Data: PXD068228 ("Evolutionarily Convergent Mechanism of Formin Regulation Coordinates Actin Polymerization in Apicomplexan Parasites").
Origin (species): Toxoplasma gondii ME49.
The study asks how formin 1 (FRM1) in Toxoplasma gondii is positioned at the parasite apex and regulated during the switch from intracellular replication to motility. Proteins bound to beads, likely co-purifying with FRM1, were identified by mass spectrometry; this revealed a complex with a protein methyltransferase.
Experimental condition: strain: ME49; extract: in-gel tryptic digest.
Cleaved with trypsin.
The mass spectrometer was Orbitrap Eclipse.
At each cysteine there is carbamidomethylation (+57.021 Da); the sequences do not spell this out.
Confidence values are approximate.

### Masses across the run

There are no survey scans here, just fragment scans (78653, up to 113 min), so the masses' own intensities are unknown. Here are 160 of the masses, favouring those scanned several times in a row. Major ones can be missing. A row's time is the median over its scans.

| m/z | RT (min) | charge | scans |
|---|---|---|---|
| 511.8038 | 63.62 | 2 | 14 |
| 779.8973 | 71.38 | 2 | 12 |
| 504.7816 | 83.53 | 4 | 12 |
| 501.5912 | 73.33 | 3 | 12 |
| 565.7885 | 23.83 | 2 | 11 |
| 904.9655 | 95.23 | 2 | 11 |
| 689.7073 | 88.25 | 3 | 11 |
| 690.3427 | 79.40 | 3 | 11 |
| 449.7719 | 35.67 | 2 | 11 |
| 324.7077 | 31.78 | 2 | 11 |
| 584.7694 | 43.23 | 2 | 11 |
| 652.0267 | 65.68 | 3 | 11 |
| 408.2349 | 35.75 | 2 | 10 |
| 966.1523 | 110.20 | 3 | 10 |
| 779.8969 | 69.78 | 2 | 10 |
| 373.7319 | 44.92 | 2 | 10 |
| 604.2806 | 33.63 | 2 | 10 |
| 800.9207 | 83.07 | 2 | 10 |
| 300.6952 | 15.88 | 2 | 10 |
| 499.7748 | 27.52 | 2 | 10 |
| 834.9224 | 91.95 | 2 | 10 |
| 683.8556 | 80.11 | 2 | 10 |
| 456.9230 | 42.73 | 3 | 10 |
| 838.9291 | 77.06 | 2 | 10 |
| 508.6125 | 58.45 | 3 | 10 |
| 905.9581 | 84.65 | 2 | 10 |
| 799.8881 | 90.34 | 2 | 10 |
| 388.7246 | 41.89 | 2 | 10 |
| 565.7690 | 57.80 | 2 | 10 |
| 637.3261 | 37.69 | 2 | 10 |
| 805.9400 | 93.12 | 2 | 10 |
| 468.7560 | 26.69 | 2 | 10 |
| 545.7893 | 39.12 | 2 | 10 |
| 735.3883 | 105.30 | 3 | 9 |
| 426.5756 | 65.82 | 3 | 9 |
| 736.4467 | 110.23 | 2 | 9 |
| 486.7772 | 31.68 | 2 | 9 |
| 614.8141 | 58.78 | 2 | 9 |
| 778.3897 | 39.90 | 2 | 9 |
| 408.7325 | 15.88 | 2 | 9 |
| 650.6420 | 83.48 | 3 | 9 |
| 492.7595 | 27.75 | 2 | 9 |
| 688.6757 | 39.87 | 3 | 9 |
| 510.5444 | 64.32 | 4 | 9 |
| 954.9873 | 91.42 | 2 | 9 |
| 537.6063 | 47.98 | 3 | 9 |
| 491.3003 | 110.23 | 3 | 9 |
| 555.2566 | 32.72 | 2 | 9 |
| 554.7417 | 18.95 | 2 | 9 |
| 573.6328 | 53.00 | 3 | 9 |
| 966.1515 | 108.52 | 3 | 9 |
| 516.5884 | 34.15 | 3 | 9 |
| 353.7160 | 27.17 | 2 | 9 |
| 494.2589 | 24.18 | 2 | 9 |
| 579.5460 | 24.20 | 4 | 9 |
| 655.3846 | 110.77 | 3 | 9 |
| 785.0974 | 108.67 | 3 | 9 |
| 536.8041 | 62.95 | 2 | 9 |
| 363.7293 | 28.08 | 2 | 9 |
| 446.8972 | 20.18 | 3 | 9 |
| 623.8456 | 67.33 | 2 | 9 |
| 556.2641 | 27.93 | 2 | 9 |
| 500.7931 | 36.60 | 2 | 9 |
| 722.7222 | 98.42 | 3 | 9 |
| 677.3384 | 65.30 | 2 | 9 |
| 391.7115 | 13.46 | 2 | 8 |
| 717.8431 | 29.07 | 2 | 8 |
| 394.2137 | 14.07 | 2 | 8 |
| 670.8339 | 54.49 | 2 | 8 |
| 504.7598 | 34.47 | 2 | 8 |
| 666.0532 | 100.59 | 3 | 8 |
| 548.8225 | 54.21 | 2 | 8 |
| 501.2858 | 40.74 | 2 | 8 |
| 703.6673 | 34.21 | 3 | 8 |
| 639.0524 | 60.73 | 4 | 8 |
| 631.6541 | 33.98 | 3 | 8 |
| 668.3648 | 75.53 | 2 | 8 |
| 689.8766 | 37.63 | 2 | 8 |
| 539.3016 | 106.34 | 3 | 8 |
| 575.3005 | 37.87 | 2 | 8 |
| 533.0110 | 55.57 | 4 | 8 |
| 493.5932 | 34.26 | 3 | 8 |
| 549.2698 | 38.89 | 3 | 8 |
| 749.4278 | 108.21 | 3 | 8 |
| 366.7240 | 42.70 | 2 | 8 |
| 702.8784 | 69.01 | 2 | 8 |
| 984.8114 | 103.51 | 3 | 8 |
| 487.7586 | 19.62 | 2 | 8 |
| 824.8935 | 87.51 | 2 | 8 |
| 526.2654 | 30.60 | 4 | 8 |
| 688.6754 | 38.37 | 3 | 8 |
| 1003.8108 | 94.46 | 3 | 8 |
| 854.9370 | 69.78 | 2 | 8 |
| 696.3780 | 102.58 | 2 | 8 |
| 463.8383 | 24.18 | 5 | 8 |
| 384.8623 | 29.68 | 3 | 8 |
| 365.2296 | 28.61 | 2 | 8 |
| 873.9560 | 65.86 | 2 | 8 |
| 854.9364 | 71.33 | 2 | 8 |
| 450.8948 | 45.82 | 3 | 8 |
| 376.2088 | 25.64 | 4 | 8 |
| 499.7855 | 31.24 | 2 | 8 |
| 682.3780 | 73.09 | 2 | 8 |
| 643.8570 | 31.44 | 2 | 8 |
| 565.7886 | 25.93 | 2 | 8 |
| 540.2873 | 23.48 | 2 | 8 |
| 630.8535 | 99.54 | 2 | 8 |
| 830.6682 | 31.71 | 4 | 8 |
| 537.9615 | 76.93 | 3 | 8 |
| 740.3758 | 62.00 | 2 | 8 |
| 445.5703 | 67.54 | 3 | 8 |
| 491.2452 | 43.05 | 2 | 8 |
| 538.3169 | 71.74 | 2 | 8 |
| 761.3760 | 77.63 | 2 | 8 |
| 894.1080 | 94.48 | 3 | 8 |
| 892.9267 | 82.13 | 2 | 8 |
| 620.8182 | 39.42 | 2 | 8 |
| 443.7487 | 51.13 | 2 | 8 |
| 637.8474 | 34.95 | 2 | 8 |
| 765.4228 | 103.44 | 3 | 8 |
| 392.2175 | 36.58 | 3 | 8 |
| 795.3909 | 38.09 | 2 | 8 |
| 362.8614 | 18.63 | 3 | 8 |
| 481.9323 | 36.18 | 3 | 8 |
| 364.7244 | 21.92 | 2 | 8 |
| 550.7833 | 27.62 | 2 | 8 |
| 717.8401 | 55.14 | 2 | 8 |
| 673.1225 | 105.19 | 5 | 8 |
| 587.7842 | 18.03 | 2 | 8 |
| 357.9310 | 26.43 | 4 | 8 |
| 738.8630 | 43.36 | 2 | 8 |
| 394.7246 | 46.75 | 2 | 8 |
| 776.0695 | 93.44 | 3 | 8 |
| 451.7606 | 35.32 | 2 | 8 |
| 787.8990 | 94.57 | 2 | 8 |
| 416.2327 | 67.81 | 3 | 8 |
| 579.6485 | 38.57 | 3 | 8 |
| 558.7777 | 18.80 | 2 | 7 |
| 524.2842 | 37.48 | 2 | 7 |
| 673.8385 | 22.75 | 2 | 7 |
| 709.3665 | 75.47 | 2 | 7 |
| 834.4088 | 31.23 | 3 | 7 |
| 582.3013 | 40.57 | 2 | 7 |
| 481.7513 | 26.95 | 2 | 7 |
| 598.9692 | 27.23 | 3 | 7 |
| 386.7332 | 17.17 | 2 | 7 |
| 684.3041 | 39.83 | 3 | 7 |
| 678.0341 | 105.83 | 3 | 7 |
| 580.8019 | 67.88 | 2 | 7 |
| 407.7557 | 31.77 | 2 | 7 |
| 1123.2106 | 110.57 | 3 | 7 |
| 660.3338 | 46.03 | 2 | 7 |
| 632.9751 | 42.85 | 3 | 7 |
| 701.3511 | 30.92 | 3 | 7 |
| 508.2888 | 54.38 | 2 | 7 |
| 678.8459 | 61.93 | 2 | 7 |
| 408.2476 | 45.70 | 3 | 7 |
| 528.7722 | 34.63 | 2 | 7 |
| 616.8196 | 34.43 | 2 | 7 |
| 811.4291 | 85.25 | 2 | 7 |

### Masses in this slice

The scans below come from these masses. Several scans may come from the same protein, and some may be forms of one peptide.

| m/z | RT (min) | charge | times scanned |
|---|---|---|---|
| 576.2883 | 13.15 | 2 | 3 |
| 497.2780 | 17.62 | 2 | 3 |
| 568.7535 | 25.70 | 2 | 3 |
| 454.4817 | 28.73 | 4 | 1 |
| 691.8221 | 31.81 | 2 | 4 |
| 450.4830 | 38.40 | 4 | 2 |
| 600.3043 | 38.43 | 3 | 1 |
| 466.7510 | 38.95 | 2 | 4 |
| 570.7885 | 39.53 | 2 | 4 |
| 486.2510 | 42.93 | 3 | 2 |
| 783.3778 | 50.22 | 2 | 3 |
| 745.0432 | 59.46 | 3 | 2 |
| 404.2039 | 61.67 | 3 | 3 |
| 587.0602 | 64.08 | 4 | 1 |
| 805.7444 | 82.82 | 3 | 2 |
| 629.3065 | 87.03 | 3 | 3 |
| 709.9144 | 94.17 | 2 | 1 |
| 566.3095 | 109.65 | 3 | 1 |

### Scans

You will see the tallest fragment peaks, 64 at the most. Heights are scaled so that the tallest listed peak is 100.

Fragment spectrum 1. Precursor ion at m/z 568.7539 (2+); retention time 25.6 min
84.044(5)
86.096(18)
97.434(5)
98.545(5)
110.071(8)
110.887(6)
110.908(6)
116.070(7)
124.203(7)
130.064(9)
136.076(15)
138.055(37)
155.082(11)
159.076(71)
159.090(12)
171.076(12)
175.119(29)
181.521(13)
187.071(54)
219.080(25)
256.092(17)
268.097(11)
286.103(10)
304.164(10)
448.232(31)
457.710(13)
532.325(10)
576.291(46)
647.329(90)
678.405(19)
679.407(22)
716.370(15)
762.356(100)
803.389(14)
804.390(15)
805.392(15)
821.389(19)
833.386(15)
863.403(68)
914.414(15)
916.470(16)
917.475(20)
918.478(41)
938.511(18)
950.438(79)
Matches:
* DASTDAQSWR | high
From: Uncharacterized protein (TGME49_227920, A0A125YWV1)
What each peak is:
84.044	immonium Q-17
159.076	a2
159.090	immonium W
175.119	y1
187.071	b2
256.092	b3-18
448.232	y3
576.291	y4
647.329	y5
762.356	y6
863.403	y7
950.438	y8

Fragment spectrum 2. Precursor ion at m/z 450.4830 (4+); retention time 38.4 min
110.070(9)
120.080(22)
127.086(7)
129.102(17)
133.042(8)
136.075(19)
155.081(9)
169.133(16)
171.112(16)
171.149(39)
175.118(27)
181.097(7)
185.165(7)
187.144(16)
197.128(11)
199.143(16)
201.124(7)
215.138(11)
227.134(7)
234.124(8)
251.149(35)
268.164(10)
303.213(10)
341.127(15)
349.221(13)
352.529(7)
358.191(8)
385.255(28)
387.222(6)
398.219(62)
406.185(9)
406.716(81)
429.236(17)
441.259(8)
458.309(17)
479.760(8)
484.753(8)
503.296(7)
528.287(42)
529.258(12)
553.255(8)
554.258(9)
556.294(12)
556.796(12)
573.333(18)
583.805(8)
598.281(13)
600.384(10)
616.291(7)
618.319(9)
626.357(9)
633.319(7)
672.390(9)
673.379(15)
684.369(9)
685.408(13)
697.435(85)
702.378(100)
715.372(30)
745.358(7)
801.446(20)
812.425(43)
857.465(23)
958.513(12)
Matches:
* LHFMSQPTCPSKPLR | high
From: S1/P1nuclease (TGME49_240280, A0A125YMH3)
What each peak is:
110.070	immonium H
120.080	immonium F
133.042	immonium C(cam)
175.118	y1
251.149	b2
349.221	y6(2+)
352.529	y9(3+)
385.255	y3
398.219	b3
429.236	y7(2+)
479.760	y8(2+)
528.287	y9(2+)
529.258	b4
583.805	y10-17(2+)
598.281	b5-18
600.384	y5
616.291	b5
697.435	y6
857.465	y7
958.513	y8
Probably mixed in: VGPVALPPDAEKR, charge 3, m/z 450.26; its peaks: y2 303.213, y4 503.296, y5 618.319, y6 715.372, y7 812.425

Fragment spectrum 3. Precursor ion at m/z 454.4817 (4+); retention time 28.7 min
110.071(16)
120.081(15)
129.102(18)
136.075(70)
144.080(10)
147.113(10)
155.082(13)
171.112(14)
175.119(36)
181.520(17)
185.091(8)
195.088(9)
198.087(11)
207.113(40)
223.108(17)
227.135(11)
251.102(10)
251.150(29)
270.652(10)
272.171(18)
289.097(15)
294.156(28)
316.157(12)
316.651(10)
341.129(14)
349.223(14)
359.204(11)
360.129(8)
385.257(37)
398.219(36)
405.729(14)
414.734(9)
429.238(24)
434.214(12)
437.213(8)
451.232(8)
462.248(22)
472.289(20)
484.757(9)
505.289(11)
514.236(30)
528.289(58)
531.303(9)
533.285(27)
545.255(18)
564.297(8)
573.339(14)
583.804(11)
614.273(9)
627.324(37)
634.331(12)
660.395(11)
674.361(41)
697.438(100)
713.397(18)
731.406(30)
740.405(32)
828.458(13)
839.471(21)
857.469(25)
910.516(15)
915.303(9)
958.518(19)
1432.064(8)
Relative to scan 2, the neutral mass is about 15.99 Da heavier. The peaks in common include that scan's y1, y3, y6, y6(2+), y7, y7(2+), y8 and y9(2+). Shifted by that mass: scan 2's b4 to 545.255.
Matches:
* LHFM[Oxidation]SQPTCPSKPLR | high
From: S1/P1nuclease (TGME49_240280, A0A125YMH3)
What each peak is:
110.071	immonium H
120.081	immonium F
175.119	y1
185.091	internal PS
251.150	b2
316.651	b5(2+)
349.223	y6(2+)
385.257	y3
398.219	b3
429.238	y7(2+)
528.289	y9(2+)
545.255	b4
583.804	y10-17(2+)
614.273	b5-18
627.324	y11-17(2+)
697.438	y6
857.469	y7
958.518	y8

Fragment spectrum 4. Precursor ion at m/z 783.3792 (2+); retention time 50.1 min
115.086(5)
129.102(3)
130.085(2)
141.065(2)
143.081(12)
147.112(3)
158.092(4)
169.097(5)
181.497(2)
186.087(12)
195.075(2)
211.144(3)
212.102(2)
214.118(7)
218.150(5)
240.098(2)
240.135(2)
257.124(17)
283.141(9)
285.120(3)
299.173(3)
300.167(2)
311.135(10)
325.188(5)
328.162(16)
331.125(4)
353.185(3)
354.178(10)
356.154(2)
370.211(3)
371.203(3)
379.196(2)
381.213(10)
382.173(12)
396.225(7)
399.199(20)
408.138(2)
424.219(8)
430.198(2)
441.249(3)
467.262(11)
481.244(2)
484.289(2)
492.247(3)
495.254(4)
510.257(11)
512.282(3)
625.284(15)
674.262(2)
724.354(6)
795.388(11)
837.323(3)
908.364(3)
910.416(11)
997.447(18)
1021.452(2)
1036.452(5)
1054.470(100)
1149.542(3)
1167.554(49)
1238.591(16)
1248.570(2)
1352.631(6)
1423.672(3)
Matches:
* AAANALGSDAVDEYAK | high
From: S1/P1nuclease (TGME49_240280, A0A125YMH3)
What each peak is:
115.086	a2
129.102	y1-18
130.085	y1-17
143.081	b2
147.112	y1
158.092	internal AN-28
186.087	internal AN
214.118	b3
218.150	y2
257.124	internal AAN
299.173	internal NAL
300.167	a4
311.135	b4-17
328.162	b4
331.125	internal GSDA
370.211	internal ANAL
371.203	a5
381.213	y3
382.173	b5-17
399.199	b5
408.138	internal DEY
484.289	a6
492.247	y4-18
495.254	b6-17
510.257	y4
512.282	b6
625.284	y5
724.354	y6
795.388	y7
910.416	y8
997.447	y9
1036.452	y10-18
1054.470	y10
1149.542	y11-18
1167.554	y11
1238.591	y12
1352.631	y13
1423.672	y14

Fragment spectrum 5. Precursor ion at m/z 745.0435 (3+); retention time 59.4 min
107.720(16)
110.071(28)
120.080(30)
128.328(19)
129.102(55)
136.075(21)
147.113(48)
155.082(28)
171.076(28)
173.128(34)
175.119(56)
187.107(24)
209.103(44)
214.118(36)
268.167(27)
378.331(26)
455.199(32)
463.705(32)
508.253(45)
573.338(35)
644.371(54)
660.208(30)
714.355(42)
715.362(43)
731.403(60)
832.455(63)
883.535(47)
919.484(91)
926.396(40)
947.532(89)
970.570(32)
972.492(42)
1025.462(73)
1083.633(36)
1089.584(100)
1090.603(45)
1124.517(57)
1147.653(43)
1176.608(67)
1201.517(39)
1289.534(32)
Matches:
* AHEAVSM[Oxidation]TTLSGLSTSANQALK | fairly high
From: S1/P1nuclease (TGME49_240280, A0A125YMH3)
What each peak is:
110.071	immonium H
129.102	y1-18
147.113	y1
209.103	b2
463.705	b9-18(2+)
508.253	b5
573.338	y5
644.371	y6
731.403	y7
832.455	y8
919.484	y9
926.396	b9-18
1089.584	y11
1176.608	y12

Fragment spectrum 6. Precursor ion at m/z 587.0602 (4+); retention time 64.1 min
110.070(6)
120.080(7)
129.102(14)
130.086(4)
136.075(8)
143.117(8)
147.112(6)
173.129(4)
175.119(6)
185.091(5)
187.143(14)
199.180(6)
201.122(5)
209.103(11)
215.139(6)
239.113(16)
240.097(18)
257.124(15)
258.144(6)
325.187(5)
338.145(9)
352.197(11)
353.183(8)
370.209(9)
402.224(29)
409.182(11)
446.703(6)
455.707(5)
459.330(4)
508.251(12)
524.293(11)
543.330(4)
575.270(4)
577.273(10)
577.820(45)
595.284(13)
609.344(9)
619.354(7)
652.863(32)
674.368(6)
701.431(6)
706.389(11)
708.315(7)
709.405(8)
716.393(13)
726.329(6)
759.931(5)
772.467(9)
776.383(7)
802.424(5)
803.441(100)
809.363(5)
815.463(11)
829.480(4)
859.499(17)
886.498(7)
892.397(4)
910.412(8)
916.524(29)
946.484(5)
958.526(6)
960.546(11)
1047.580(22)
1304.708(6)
Relative to scan 5, this peptide measures about 112.10 Da heavier. Shared peaks include scan 5's b2, b5 and y1.
Matches:
* AHEAVSMTTLSGLSTSANQALKK | high
From: S1/P1nuclease (TGME49_240280, A0A125YMH3)
What each peak is:
110.070	immonium H
129.102	y1-18
130.086	y1-17
147.112	y1
209.103	b2
258.144	internal AVS
338.145	b3
409.182	b4
455.707	b9-18(2+)
459.330	y4
508.251	b5
524.293	y10(2+)
577.273	b6-18
595.284	b6
609.344	y12(2+)
652.863	y13(2+)
701.431	y6
708.315	b7-18
709.405	y14(2+)
726.329	b7
759.931	y15(2+)
772.467	y7
809.363	b8-18
859.499	y8
910.412	b9-18
960.546	y9
1047.580	y10
1304.708	y13
Probably mixed in: GLKPFMQAAVEQNVVK, charge 3, m/z 586.99; its peaks: b5 543.330, b6 674.368, y6 716.393, b7 802.424, y7 815.463, y8 886.498

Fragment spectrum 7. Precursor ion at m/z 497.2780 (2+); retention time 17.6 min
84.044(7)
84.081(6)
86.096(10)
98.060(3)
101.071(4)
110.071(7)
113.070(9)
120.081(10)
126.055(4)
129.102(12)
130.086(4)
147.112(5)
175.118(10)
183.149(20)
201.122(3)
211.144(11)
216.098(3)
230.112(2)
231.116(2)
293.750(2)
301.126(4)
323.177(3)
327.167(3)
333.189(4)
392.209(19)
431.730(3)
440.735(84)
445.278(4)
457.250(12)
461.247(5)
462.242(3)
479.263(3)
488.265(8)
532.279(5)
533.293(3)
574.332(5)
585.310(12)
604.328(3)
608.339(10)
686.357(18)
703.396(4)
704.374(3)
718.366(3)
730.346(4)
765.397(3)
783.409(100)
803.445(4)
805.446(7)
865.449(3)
Matches:
* LPPTGAPAGGR | high
From: S1/P1nuclease (TGME49_240280, A0A125YMH3)
What each peak is:
86.096	immonium L/I
175.118	y1
183.149	a2
211.144	b2
230.112	internal TGA
327.167	internal PTGA
392.209	y9(2+)
431.730	y10-18(2+)
440.735	y10(2+)
457.250	y5
585.310	y7
686.357	y8
765.397	y9-18
783.409	y9

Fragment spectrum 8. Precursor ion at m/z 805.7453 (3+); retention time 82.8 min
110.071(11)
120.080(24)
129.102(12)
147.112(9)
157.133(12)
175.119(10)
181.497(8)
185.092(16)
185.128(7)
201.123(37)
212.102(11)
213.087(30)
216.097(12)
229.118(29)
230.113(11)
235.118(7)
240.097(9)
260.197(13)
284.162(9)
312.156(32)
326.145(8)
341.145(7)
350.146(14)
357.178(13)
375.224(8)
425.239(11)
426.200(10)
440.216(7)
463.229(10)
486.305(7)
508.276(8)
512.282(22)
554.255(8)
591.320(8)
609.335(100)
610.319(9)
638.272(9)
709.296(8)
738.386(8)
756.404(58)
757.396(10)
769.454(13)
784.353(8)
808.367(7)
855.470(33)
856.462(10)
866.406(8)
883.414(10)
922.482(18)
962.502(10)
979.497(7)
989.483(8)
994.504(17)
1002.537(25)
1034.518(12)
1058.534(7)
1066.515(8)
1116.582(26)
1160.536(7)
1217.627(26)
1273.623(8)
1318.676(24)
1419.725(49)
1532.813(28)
Matches:
* VEQTNPDVITTTNFVFPHDIK | high
From: S1/P1nuclease (TGME49_240280, A0A125YMH3)
What each peak is:
110.071	immonium H
120.080	immonium F
129.102	y1-18
147.112	y1
185.092	internal PD-28
201.123	a2
212.102	internal NP
213.087	internal PD
216.097	internal TN
229.118	b2
230.113	internal QT
235.118	internal PH
260.197	y2
312.156	internal PDV
350.146	internal PHD
357.178	b3
375.224	y3
425.239	internal PDVI
426.200	internal NPDV
440.216	b4-18
463.229	internal PHDI
512.282	y4
554.255	b5-18
591.320	y5-18
609.335	y5
738.386	y6-18
756.404	y6
784.353	b7
855.470	y7
883.414	b8
922.482	y16(2+)
979.497	y17(2+)
1002.537	y8
1116.582	y9
1217.627	y10
1318.676	y11
1419.725	y12
1532.813	y13

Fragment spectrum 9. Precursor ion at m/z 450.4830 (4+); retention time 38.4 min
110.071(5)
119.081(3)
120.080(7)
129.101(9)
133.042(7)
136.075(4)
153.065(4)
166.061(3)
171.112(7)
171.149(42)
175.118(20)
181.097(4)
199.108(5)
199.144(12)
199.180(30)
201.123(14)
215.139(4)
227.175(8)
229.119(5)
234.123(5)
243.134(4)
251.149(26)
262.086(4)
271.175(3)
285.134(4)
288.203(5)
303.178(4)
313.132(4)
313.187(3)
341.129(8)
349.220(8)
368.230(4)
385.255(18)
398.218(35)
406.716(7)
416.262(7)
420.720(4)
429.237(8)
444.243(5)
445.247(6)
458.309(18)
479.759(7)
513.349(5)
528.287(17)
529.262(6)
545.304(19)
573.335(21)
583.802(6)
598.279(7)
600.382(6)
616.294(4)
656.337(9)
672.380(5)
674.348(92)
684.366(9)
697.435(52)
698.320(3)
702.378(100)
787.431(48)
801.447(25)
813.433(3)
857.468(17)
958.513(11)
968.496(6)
Same precursor as scan 2 and at about the same time. The peaks in common include that scan's y5, y6, y6(2+), y7, y7(2+), y8, y8(2+) and y9(2+).
Matches:
* LHFMSQPTCPSKPLR | high
From: S1/P1nuclease (TGME49_240280, A0A125YMH3)
What each peak is:
110.071	immonium H
120.080	immonium F
133.042	immonium C(cam)
175.118	y1
251.149	b2
271.175	y2-17
288.203	y2
313.187	internal PSK
349.220	y6(2+)
368.230	y3-17
385.255	y3
398.218	b3
420.720	y7-17(2+)
429.237	y7(2+)
479.759	y8(2+)
513.349	y4
528.287	y9(2+)
529.262	b4
583.802	y10-17(2+)
598.279	b5-18
600.382	y5
616.294	b5
697.435	y6
857.468	y7
958.513	y8
Probably mixed in: VVEDGLLR, charge 2, m/z 450.76; its peaks: b2 199.144, y4 458.309, y5 573.335, y6 702.378, y7 801.447

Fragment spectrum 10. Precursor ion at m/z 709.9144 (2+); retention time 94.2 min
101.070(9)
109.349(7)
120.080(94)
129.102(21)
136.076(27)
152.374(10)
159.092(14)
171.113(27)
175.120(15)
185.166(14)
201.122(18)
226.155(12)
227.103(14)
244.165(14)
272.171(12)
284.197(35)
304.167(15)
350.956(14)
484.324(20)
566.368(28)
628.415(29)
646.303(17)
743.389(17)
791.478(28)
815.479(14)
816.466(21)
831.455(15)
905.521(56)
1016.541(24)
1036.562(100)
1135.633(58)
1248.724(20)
Matches:
* VAIVMNYILQVR | high
From: S1/P1nuclease (TGME49_240280, A0A125YMH3)
What each peak is:
101.070	immonium Q
136.076	immonium Y
171.113	b2
175.120	y1
284.197	b3
628.415	y5
791.478	y6
905.521	y7
1036.562	y8
1135.633	y9
1248.724	y10

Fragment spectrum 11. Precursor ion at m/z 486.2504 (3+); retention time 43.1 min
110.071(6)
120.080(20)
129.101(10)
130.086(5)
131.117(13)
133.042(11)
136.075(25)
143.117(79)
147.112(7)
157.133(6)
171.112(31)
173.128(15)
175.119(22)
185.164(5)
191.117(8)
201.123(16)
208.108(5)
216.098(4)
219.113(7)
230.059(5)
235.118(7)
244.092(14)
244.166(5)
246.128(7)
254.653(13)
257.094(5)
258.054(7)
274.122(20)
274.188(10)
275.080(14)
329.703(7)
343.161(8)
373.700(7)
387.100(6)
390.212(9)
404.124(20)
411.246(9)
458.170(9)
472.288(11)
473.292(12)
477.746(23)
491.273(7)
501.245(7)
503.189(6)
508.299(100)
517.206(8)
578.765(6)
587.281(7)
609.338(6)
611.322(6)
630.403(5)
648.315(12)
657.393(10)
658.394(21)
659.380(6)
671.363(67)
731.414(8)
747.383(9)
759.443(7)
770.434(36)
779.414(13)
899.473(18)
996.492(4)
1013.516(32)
Matches:
* AVLCNEVYPHVR | high
From: S1/P1nuclease (TGME49_240280, A0A125YMH3)
What each peak is:
110.071	immonium H
133.042	immonium C(cam)
136.075	immonium Y
143.117	a2
171.112	b2
175.119	y1
216.098	internal NE-28
235.118	internal PH
244.092	internal NE
246.128	internal LC-28
254.653	y4(2+)
274.122	internal LC
274.188	y2
275.080	internal CN
343.161	internal NEV
404.124	internal CNE
411.246	y3
491.273	y4-17
503.189	internal CNEV
508.299	y4
517.206	internal LCNE
578.765	y9-17(2+)
587.281	y9(2+)
671.363	y5
770.434	y6
899.473	y7
996.492	y8-17
1013.516	y8

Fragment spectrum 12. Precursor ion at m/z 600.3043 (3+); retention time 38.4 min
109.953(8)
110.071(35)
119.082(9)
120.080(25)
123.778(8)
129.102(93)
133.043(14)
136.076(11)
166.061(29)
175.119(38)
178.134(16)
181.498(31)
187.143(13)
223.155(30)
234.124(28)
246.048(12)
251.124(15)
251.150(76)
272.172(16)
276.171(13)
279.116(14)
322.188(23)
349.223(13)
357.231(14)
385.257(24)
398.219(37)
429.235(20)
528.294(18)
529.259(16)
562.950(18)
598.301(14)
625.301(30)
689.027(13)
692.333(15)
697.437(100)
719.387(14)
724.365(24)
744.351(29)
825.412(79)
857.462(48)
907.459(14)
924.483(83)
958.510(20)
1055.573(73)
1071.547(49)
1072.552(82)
Same neutral mass as scan 2, in a different charge state and at about the same time. The peaks in common include scan 2's y1, y3, y6, y6(2+), y7, y7(2+), y8 and y9(2+).
Matches:
* LHFMSQPTCPSKPLR | fairly high
From: S1/P1nuclease (TGME49_240280, A0A125YMH3)
What each peak is:
110.071	immonium H
120.080	immonium F
133.043	immonium C(cam)
175.119	y1
223.155	a2
251.150	b2
279.116	internal FM
349.223	y6(2+)
385.257	y3
398.219	b3
429.235	y7(2+)
528.294	y9(2+)
529.259	b4
697.437	y6
744.351	b6
857.462	y7
958.510	y8
1055.573	y9
Probably mixed in: KFVTVSSEFR, charge 2, m/z 600.33; its peaks: b2 276.171, y2 322.188, y6 724.365, y7 825.412, y8 924.483, y9 1071.547

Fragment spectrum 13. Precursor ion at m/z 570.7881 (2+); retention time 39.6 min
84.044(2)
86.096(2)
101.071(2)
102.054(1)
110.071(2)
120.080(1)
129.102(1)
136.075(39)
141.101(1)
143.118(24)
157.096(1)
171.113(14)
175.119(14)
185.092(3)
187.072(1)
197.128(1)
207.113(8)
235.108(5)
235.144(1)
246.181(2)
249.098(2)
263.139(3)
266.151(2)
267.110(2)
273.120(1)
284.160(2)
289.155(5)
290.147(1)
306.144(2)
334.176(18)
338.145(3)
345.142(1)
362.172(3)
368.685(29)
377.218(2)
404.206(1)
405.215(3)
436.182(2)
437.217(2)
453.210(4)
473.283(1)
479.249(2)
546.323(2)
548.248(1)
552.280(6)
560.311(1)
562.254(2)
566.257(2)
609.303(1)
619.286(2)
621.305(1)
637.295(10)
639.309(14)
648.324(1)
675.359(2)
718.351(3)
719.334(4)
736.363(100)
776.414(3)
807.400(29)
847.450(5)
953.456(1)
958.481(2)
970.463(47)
Matches:
* AVYAPSVYDR | high
From: Uncharacterized protein (TGME49_227920, A0A125YWV1)
What each peak is:
136.075	immonium Y
143.118	a2
157.096	internal PS-28
171.113	b2
175.119	y1
185.092	internal PS
207.113	internal YA-28
235.108	internal YA
235.144	internal VY-28
263.139	internal VY
266.151	internal PSV-18
273.120	y2-17
284.160	internal PSV
290.147	y2
334.176	b3
368.685	y6(2+)
377.218	a4
404.206	y7(2+)
405.215	b4
436.182	y3-17
453.210	y3
552.280	y4
562.254	internal PSVYD
621.305	y5-18
639.309	y5
718.351	y6-18
719.334	y6-17
736.363	y6
807.400	y7
970.463	y8

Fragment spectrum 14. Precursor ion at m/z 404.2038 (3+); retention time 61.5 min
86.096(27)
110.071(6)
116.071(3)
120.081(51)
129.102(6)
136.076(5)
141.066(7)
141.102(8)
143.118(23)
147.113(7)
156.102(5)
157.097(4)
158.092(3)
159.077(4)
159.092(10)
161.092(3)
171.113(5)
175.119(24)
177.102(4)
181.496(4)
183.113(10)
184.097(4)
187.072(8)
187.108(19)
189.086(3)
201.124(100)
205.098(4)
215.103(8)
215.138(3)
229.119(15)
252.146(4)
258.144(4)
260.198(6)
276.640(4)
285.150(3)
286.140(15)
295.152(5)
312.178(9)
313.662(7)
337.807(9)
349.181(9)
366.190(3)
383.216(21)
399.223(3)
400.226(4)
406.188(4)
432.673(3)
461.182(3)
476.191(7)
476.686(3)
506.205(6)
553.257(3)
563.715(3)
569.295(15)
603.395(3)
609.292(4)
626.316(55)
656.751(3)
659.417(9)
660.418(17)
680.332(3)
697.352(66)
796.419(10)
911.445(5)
Matches:
* DLADVAGWAHR | high
From: S1/P1nuclease (TGME49_240280, A0A125YMH3)
What each peak is:
86.096	immonium L/I
110.071	immonium H
143.118	internal VA-28
158.092	y1-17
159.077	internal AD-28
159.092	immonium W
171.113	internal VA
175.119	y1
187.072	internal AD
187.108	internal DV-28
201.124	a2
215.103	internal DV
229.119	b2
276.640	y4-17(2+)
285.150	y4(2+)
286.140	internal ADV
295.152	y2-17
312.178	y2
313.662	y5(2+)
349.181	y6(2+)
366.190	y3-17
383.216	y3
399.223	internal LADV
569.295	y4
609.292	y5-17
626.316	y5
680.332	y6-17
697.352	y6
796.419	y7
911.445	y8

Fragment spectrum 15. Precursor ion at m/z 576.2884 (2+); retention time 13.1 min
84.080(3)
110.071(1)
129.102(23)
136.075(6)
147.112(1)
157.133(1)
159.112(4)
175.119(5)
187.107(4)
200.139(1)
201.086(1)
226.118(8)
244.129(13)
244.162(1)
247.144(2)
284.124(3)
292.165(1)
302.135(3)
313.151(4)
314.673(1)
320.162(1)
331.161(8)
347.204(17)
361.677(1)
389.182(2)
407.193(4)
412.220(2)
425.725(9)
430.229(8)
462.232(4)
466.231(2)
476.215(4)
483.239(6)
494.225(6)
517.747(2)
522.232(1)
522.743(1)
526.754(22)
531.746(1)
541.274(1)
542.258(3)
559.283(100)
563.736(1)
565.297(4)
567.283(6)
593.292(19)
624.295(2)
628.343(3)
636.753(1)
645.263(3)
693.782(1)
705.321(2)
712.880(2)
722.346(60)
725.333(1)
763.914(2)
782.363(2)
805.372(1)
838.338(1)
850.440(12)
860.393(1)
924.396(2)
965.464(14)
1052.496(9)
Matches:
* VSDKYPDTAR | high
From: S1/P1nuclease (TGME49_240280, A0A125YMH3)
What each peak is:
84.080	immonium K-17
136.075	immonium Y
159.112	a2
175.119	y1
187.107	b2
244.129	internal DK
284.124	b3-18
292.165	internal KY
302.135	b3
313.151	internal SDK-18
331.161	internal SDK
347.204	y3
361.677	y6(2+)
407.193	internal DKY
412.220	b4-18
425.725	y7(2+)
430.229	b4
462.232	y4
483.239	y8(2+)
494.225	internal SDKY
517.747	y9-18(2+)
526.754	y9(2+)
541.274	y5-18
542.258	y5-17
559.283	y5
565.297	a5
567.283	precursor-18(2+)
593.292	b5
705.321	y6-17
722.346	y6
805.372	b7
850.440	y7
965.464	y8
1052.496	y9

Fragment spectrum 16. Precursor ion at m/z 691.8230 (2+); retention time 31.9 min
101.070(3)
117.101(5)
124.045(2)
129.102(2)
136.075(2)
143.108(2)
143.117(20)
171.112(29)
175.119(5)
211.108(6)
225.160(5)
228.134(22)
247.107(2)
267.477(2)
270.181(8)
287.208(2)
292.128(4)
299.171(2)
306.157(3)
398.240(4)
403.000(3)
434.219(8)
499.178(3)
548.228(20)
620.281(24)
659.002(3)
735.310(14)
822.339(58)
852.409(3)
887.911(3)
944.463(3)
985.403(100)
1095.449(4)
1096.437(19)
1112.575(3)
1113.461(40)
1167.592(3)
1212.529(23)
Matches:
* AVVQYSDGEQMR | high
From: S1/P1nuclease (TGME49_240280, A0A125YMH3)
What each peak is:
101.070	immonium Q
136.075	immonium Y
143.117	a2
171.112	b2
175.119	y1
228.134	internal VQ
270.181	b3
292.128	internal QY
306.157	y2
398.240	b4
434.219	y3
548.228	y9-18(2+)
620.281	y5
735.310	y6
822.339	y7
985.403	y8
1095.449	y9-18
1096.437	y9-17
1113.461	y9
1212.529	y10

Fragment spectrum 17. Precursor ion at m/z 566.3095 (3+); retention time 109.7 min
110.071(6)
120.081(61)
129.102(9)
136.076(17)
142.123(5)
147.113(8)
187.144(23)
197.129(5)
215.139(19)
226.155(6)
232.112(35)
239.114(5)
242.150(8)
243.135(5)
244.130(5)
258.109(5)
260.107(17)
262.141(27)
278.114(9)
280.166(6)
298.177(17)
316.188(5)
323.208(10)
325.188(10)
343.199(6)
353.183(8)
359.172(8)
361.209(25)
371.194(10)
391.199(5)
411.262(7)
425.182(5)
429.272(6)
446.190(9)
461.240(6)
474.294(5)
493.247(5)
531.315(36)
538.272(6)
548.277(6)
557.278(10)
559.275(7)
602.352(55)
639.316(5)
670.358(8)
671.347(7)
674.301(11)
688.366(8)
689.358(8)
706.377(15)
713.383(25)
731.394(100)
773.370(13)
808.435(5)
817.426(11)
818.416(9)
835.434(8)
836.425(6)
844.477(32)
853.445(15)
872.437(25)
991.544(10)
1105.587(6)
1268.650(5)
Matches:
* LTTLYNFLEAGLVDK | high
From: S1/P1nuclease (TGME49_240280, A0A125YMH3)
What each peak is:
120.081	immonium F
129.102	y1-18
136.076	immonium Y
147.113	y1
187.144	a2
197.129	b2-18
215.139	b2
242.150	internal AGL
243.135	internal LE
244.130	y2-18
258.109	internal EAG
262.141	y2
278.114	internal YN
298.177	b3-18
316.188	b3
343.199	y3-18
361.209	y3
371.194	internal LEAG
391.199	internal LYN
411.262	b4-18
425.182	internal YNF
429.272	b4
461.240	internal FLEA
474.294	y4
531.315	y5
602.352	y6
688.366	b6-18
689.358	b6-17
706.377	b6
713.383	y7-18
731.394	y7
835.434	b7-18
836.425	b7-17
844.477	y8
853.445	b7
991.544	y9
1105.587	y10
1268.650	y11

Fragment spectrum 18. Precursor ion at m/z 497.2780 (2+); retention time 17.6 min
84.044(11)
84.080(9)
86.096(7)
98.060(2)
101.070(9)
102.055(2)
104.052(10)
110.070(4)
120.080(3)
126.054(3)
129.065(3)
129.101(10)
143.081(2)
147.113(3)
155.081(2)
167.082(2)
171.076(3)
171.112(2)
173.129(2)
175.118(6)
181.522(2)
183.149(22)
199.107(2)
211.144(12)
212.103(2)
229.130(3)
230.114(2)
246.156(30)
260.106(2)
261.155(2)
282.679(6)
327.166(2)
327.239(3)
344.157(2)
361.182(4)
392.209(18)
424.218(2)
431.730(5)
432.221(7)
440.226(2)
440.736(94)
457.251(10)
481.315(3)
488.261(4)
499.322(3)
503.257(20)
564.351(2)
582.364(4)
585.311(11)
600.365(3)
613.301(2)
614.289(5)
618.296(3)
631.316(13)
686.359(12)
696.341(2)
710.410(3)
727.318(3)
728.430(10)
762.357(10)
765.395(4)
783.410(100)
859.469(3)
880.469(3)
Same precursor as scan 7 and at about the same time. Recurring here: that scan's b2, y1, y5, y7, y8, y9, y9(2+) and y10(2+).
Matches:
* LPPTGAPAGGR | high
From: S1/P1nuclease (TGME49_240280, A0A125YMH3)
What each peak is:
86.096	immonium L/I
101.070	internal GA-28
129.065	internal GA
171.112	internal PT-28
175.118	y1
183.149	a2
199.107	internal PT
211.144	b2
212.103	internal TGA-18
229.130	y5(2+)
230.114	internal TGA
327.166	internal PTGA
392.209	y9(2+)
424.218	internal PPTGA
431.730	y10-18(2+)
432.221	y10-17(2+)
440.226	y5-17
440.736	y10(2+)
457.251	y5
585.311	y7
686.359	y8
765.395	y9-18
783.410	y9
880.469	y10

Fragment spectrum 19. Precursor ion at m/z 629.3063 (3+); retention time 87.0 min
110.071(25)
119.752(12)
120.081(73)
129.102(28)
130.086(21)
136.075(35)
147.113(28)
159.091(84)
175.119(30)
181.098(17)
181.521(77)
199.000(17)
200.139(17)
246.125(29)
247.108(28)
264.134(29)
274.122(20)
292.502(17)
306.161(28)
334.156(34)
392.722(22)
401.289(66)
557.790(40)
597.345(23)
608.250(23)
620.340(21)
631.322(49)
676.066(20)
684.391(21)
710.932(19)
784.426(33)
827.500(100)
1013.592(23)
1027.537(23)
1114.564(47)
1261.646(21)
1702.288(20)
Matches:
* QYFWFSGWTHVNSVK | fairly high
From: S1/P1nuclease (TGME49_240280, A0A125YMH3)
What each peak is:
110.071	immonium H
120.081	immonium F
129.102	y1-18
130.086	y1-17
136.075	immonium Y
147.113	y1
159.091	immonium W
264.134	a2
274.122	b2-18
306.161	internal FW-28
334.156	internal FW
392.722	y7(2+)
557.790	y10(2+)
608.250	b4-17
631.322	y11(2+)
784.426	y7
1027.537	y9
1114.564	y10
1261.646	y11

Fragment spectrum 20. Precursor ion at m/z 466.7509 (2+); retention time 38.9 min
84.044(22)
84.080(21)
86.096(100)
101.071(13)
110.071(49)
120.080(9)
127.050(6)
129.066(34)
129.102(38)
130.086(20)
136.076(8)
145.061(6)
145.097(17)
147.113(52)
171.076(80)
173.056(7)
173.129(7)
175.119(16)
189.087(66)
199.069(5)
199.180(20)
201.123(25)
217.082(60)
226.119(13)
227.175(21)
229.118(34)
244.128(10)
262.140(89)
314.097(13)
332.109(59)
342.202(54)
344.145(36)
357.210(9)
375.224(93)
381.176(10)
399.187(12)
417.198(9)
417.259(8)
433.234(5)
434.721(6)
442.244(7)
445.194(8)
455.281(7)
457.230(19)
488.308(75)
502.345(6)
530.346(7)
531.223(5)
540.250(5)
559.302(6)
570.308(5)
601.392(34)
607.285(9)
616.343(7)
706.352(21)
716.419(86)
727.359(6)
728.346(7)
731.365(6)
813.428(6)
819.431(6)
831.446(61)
Matches:
* TDDIILDK | high
From: S1/P1nuclease (TGME49_240280, A0A125YMH3)
What each peak is:
84.080	immonium K-17
86.096	immonium L/I
129.102	y1-18
130.086	y1-17
147.113	y1
189.087	a2
199.069	b2-18
199.180	internal II-28
201.123	internal DI-28
217.082	b2
227.175	internal II
229.118	internal DI
244.128	y2-18
262.140	y2
314.097	b3-18
332.109	b3
342.202	internal DII
344.145	internal DDI
357.210	y3-18
375.224	y3
417.198	a4
445.194	b4
457.230	internal DDII
488.308	y4
601.392	y5
716.419	y6
813.428	y7-18
831.446	y7

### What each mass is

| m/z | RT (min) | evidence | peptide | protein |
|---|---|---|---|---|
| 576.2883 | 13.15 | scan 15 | VSDKYPDTAR | S1/P1nuclease (A0A125YMH3) |
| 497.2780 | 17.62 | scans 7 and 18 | LPPTGAPAGGR | S1/P1nuclease (A0A125YMH3) |
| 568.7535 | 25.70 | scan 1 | DASTDAQSWR | Uncharacterized protein (A0A125YWV1) |
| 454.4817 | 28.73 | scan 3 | LHFM[Oxidation]SQPTCPSKPLR | S1/P1nuclease (A0A125YMH3) |
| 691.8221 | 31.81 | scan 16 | AVVQYSDGEQMR | S1/P1nuclease (A0A125YMH3) |
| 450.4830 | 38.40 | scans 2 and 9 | LHFMSQPTCPSKPLR | S1/P1nuclease (A0A125YMH3) |
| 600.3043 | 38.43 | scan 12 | LHFMSQPTCPSKPLR | S1/P1nuclease (A0A125YMH3) |
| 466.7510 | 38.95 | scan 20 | TDDIILDK | S1/P1nuclease (A0A125YMH3) |
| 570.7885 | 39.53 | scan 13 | AVYAPSVYDR | Uncharacterized protein (A0A125YWV1) |
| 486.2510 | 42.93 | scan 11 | AVLCNEVYPHVR | S1/P1nuclease (A0A125YMH3) |
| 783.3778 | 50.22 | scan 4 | AAANALGSDAVDEYAK | S1/P1nuclease (A0A125YMH3) |
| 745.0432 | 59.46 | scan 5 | AHEAVSM[Oxidation]TTLSGLSTSANQALK | S1/P1nuclease (A0A125YMH3) |
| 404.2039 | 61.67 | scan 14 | DLADVAGWAHR | S1/P1nuclease (A0A125YMH3) |
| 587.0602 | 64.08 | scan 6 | AHEAVSMTTLSGLSTSANQALKK | S1/P1nuclease (A0A125YMH3) |
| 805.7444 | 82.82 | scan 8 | VEQTNPDVITTTNFVFPHDIK | S1/P1nuclease (A0A125YMH3) |
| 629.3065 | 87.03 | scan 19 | QYFWFSGWTHVNSVK | S1/P1nuclease (A0A125YMH3) |
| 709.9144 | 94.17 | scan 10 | VAIVMNYILQVR | S1/P1nuclease (A0A125YMH3) |
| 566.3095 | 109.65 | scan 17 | LTTLYNFLEAGLVDK | S1/P1nuclease (A0A125YMH3) |

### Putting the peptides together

- Scans 1 and 13: 2 peptides of Uncharacterized protein (TGME49_227920, A0A125YWV1). These scans cover residues 9-18 and 66-75 of its 85 residues.
- Scans 2, 3, 4, 5, 6, 7, 8, 9, 10, 11, 12, 14, 15, 16, 17, 18, 19 and 20: 14 peptides of S1/P1nuclease (TGME49_240280, A0A125YMH3). These scans cover residues 32-54, 60-103, 132-152, 186-212, 218-232, 259-270, 278-293, 330-341 and 419-429 of its 439 residues.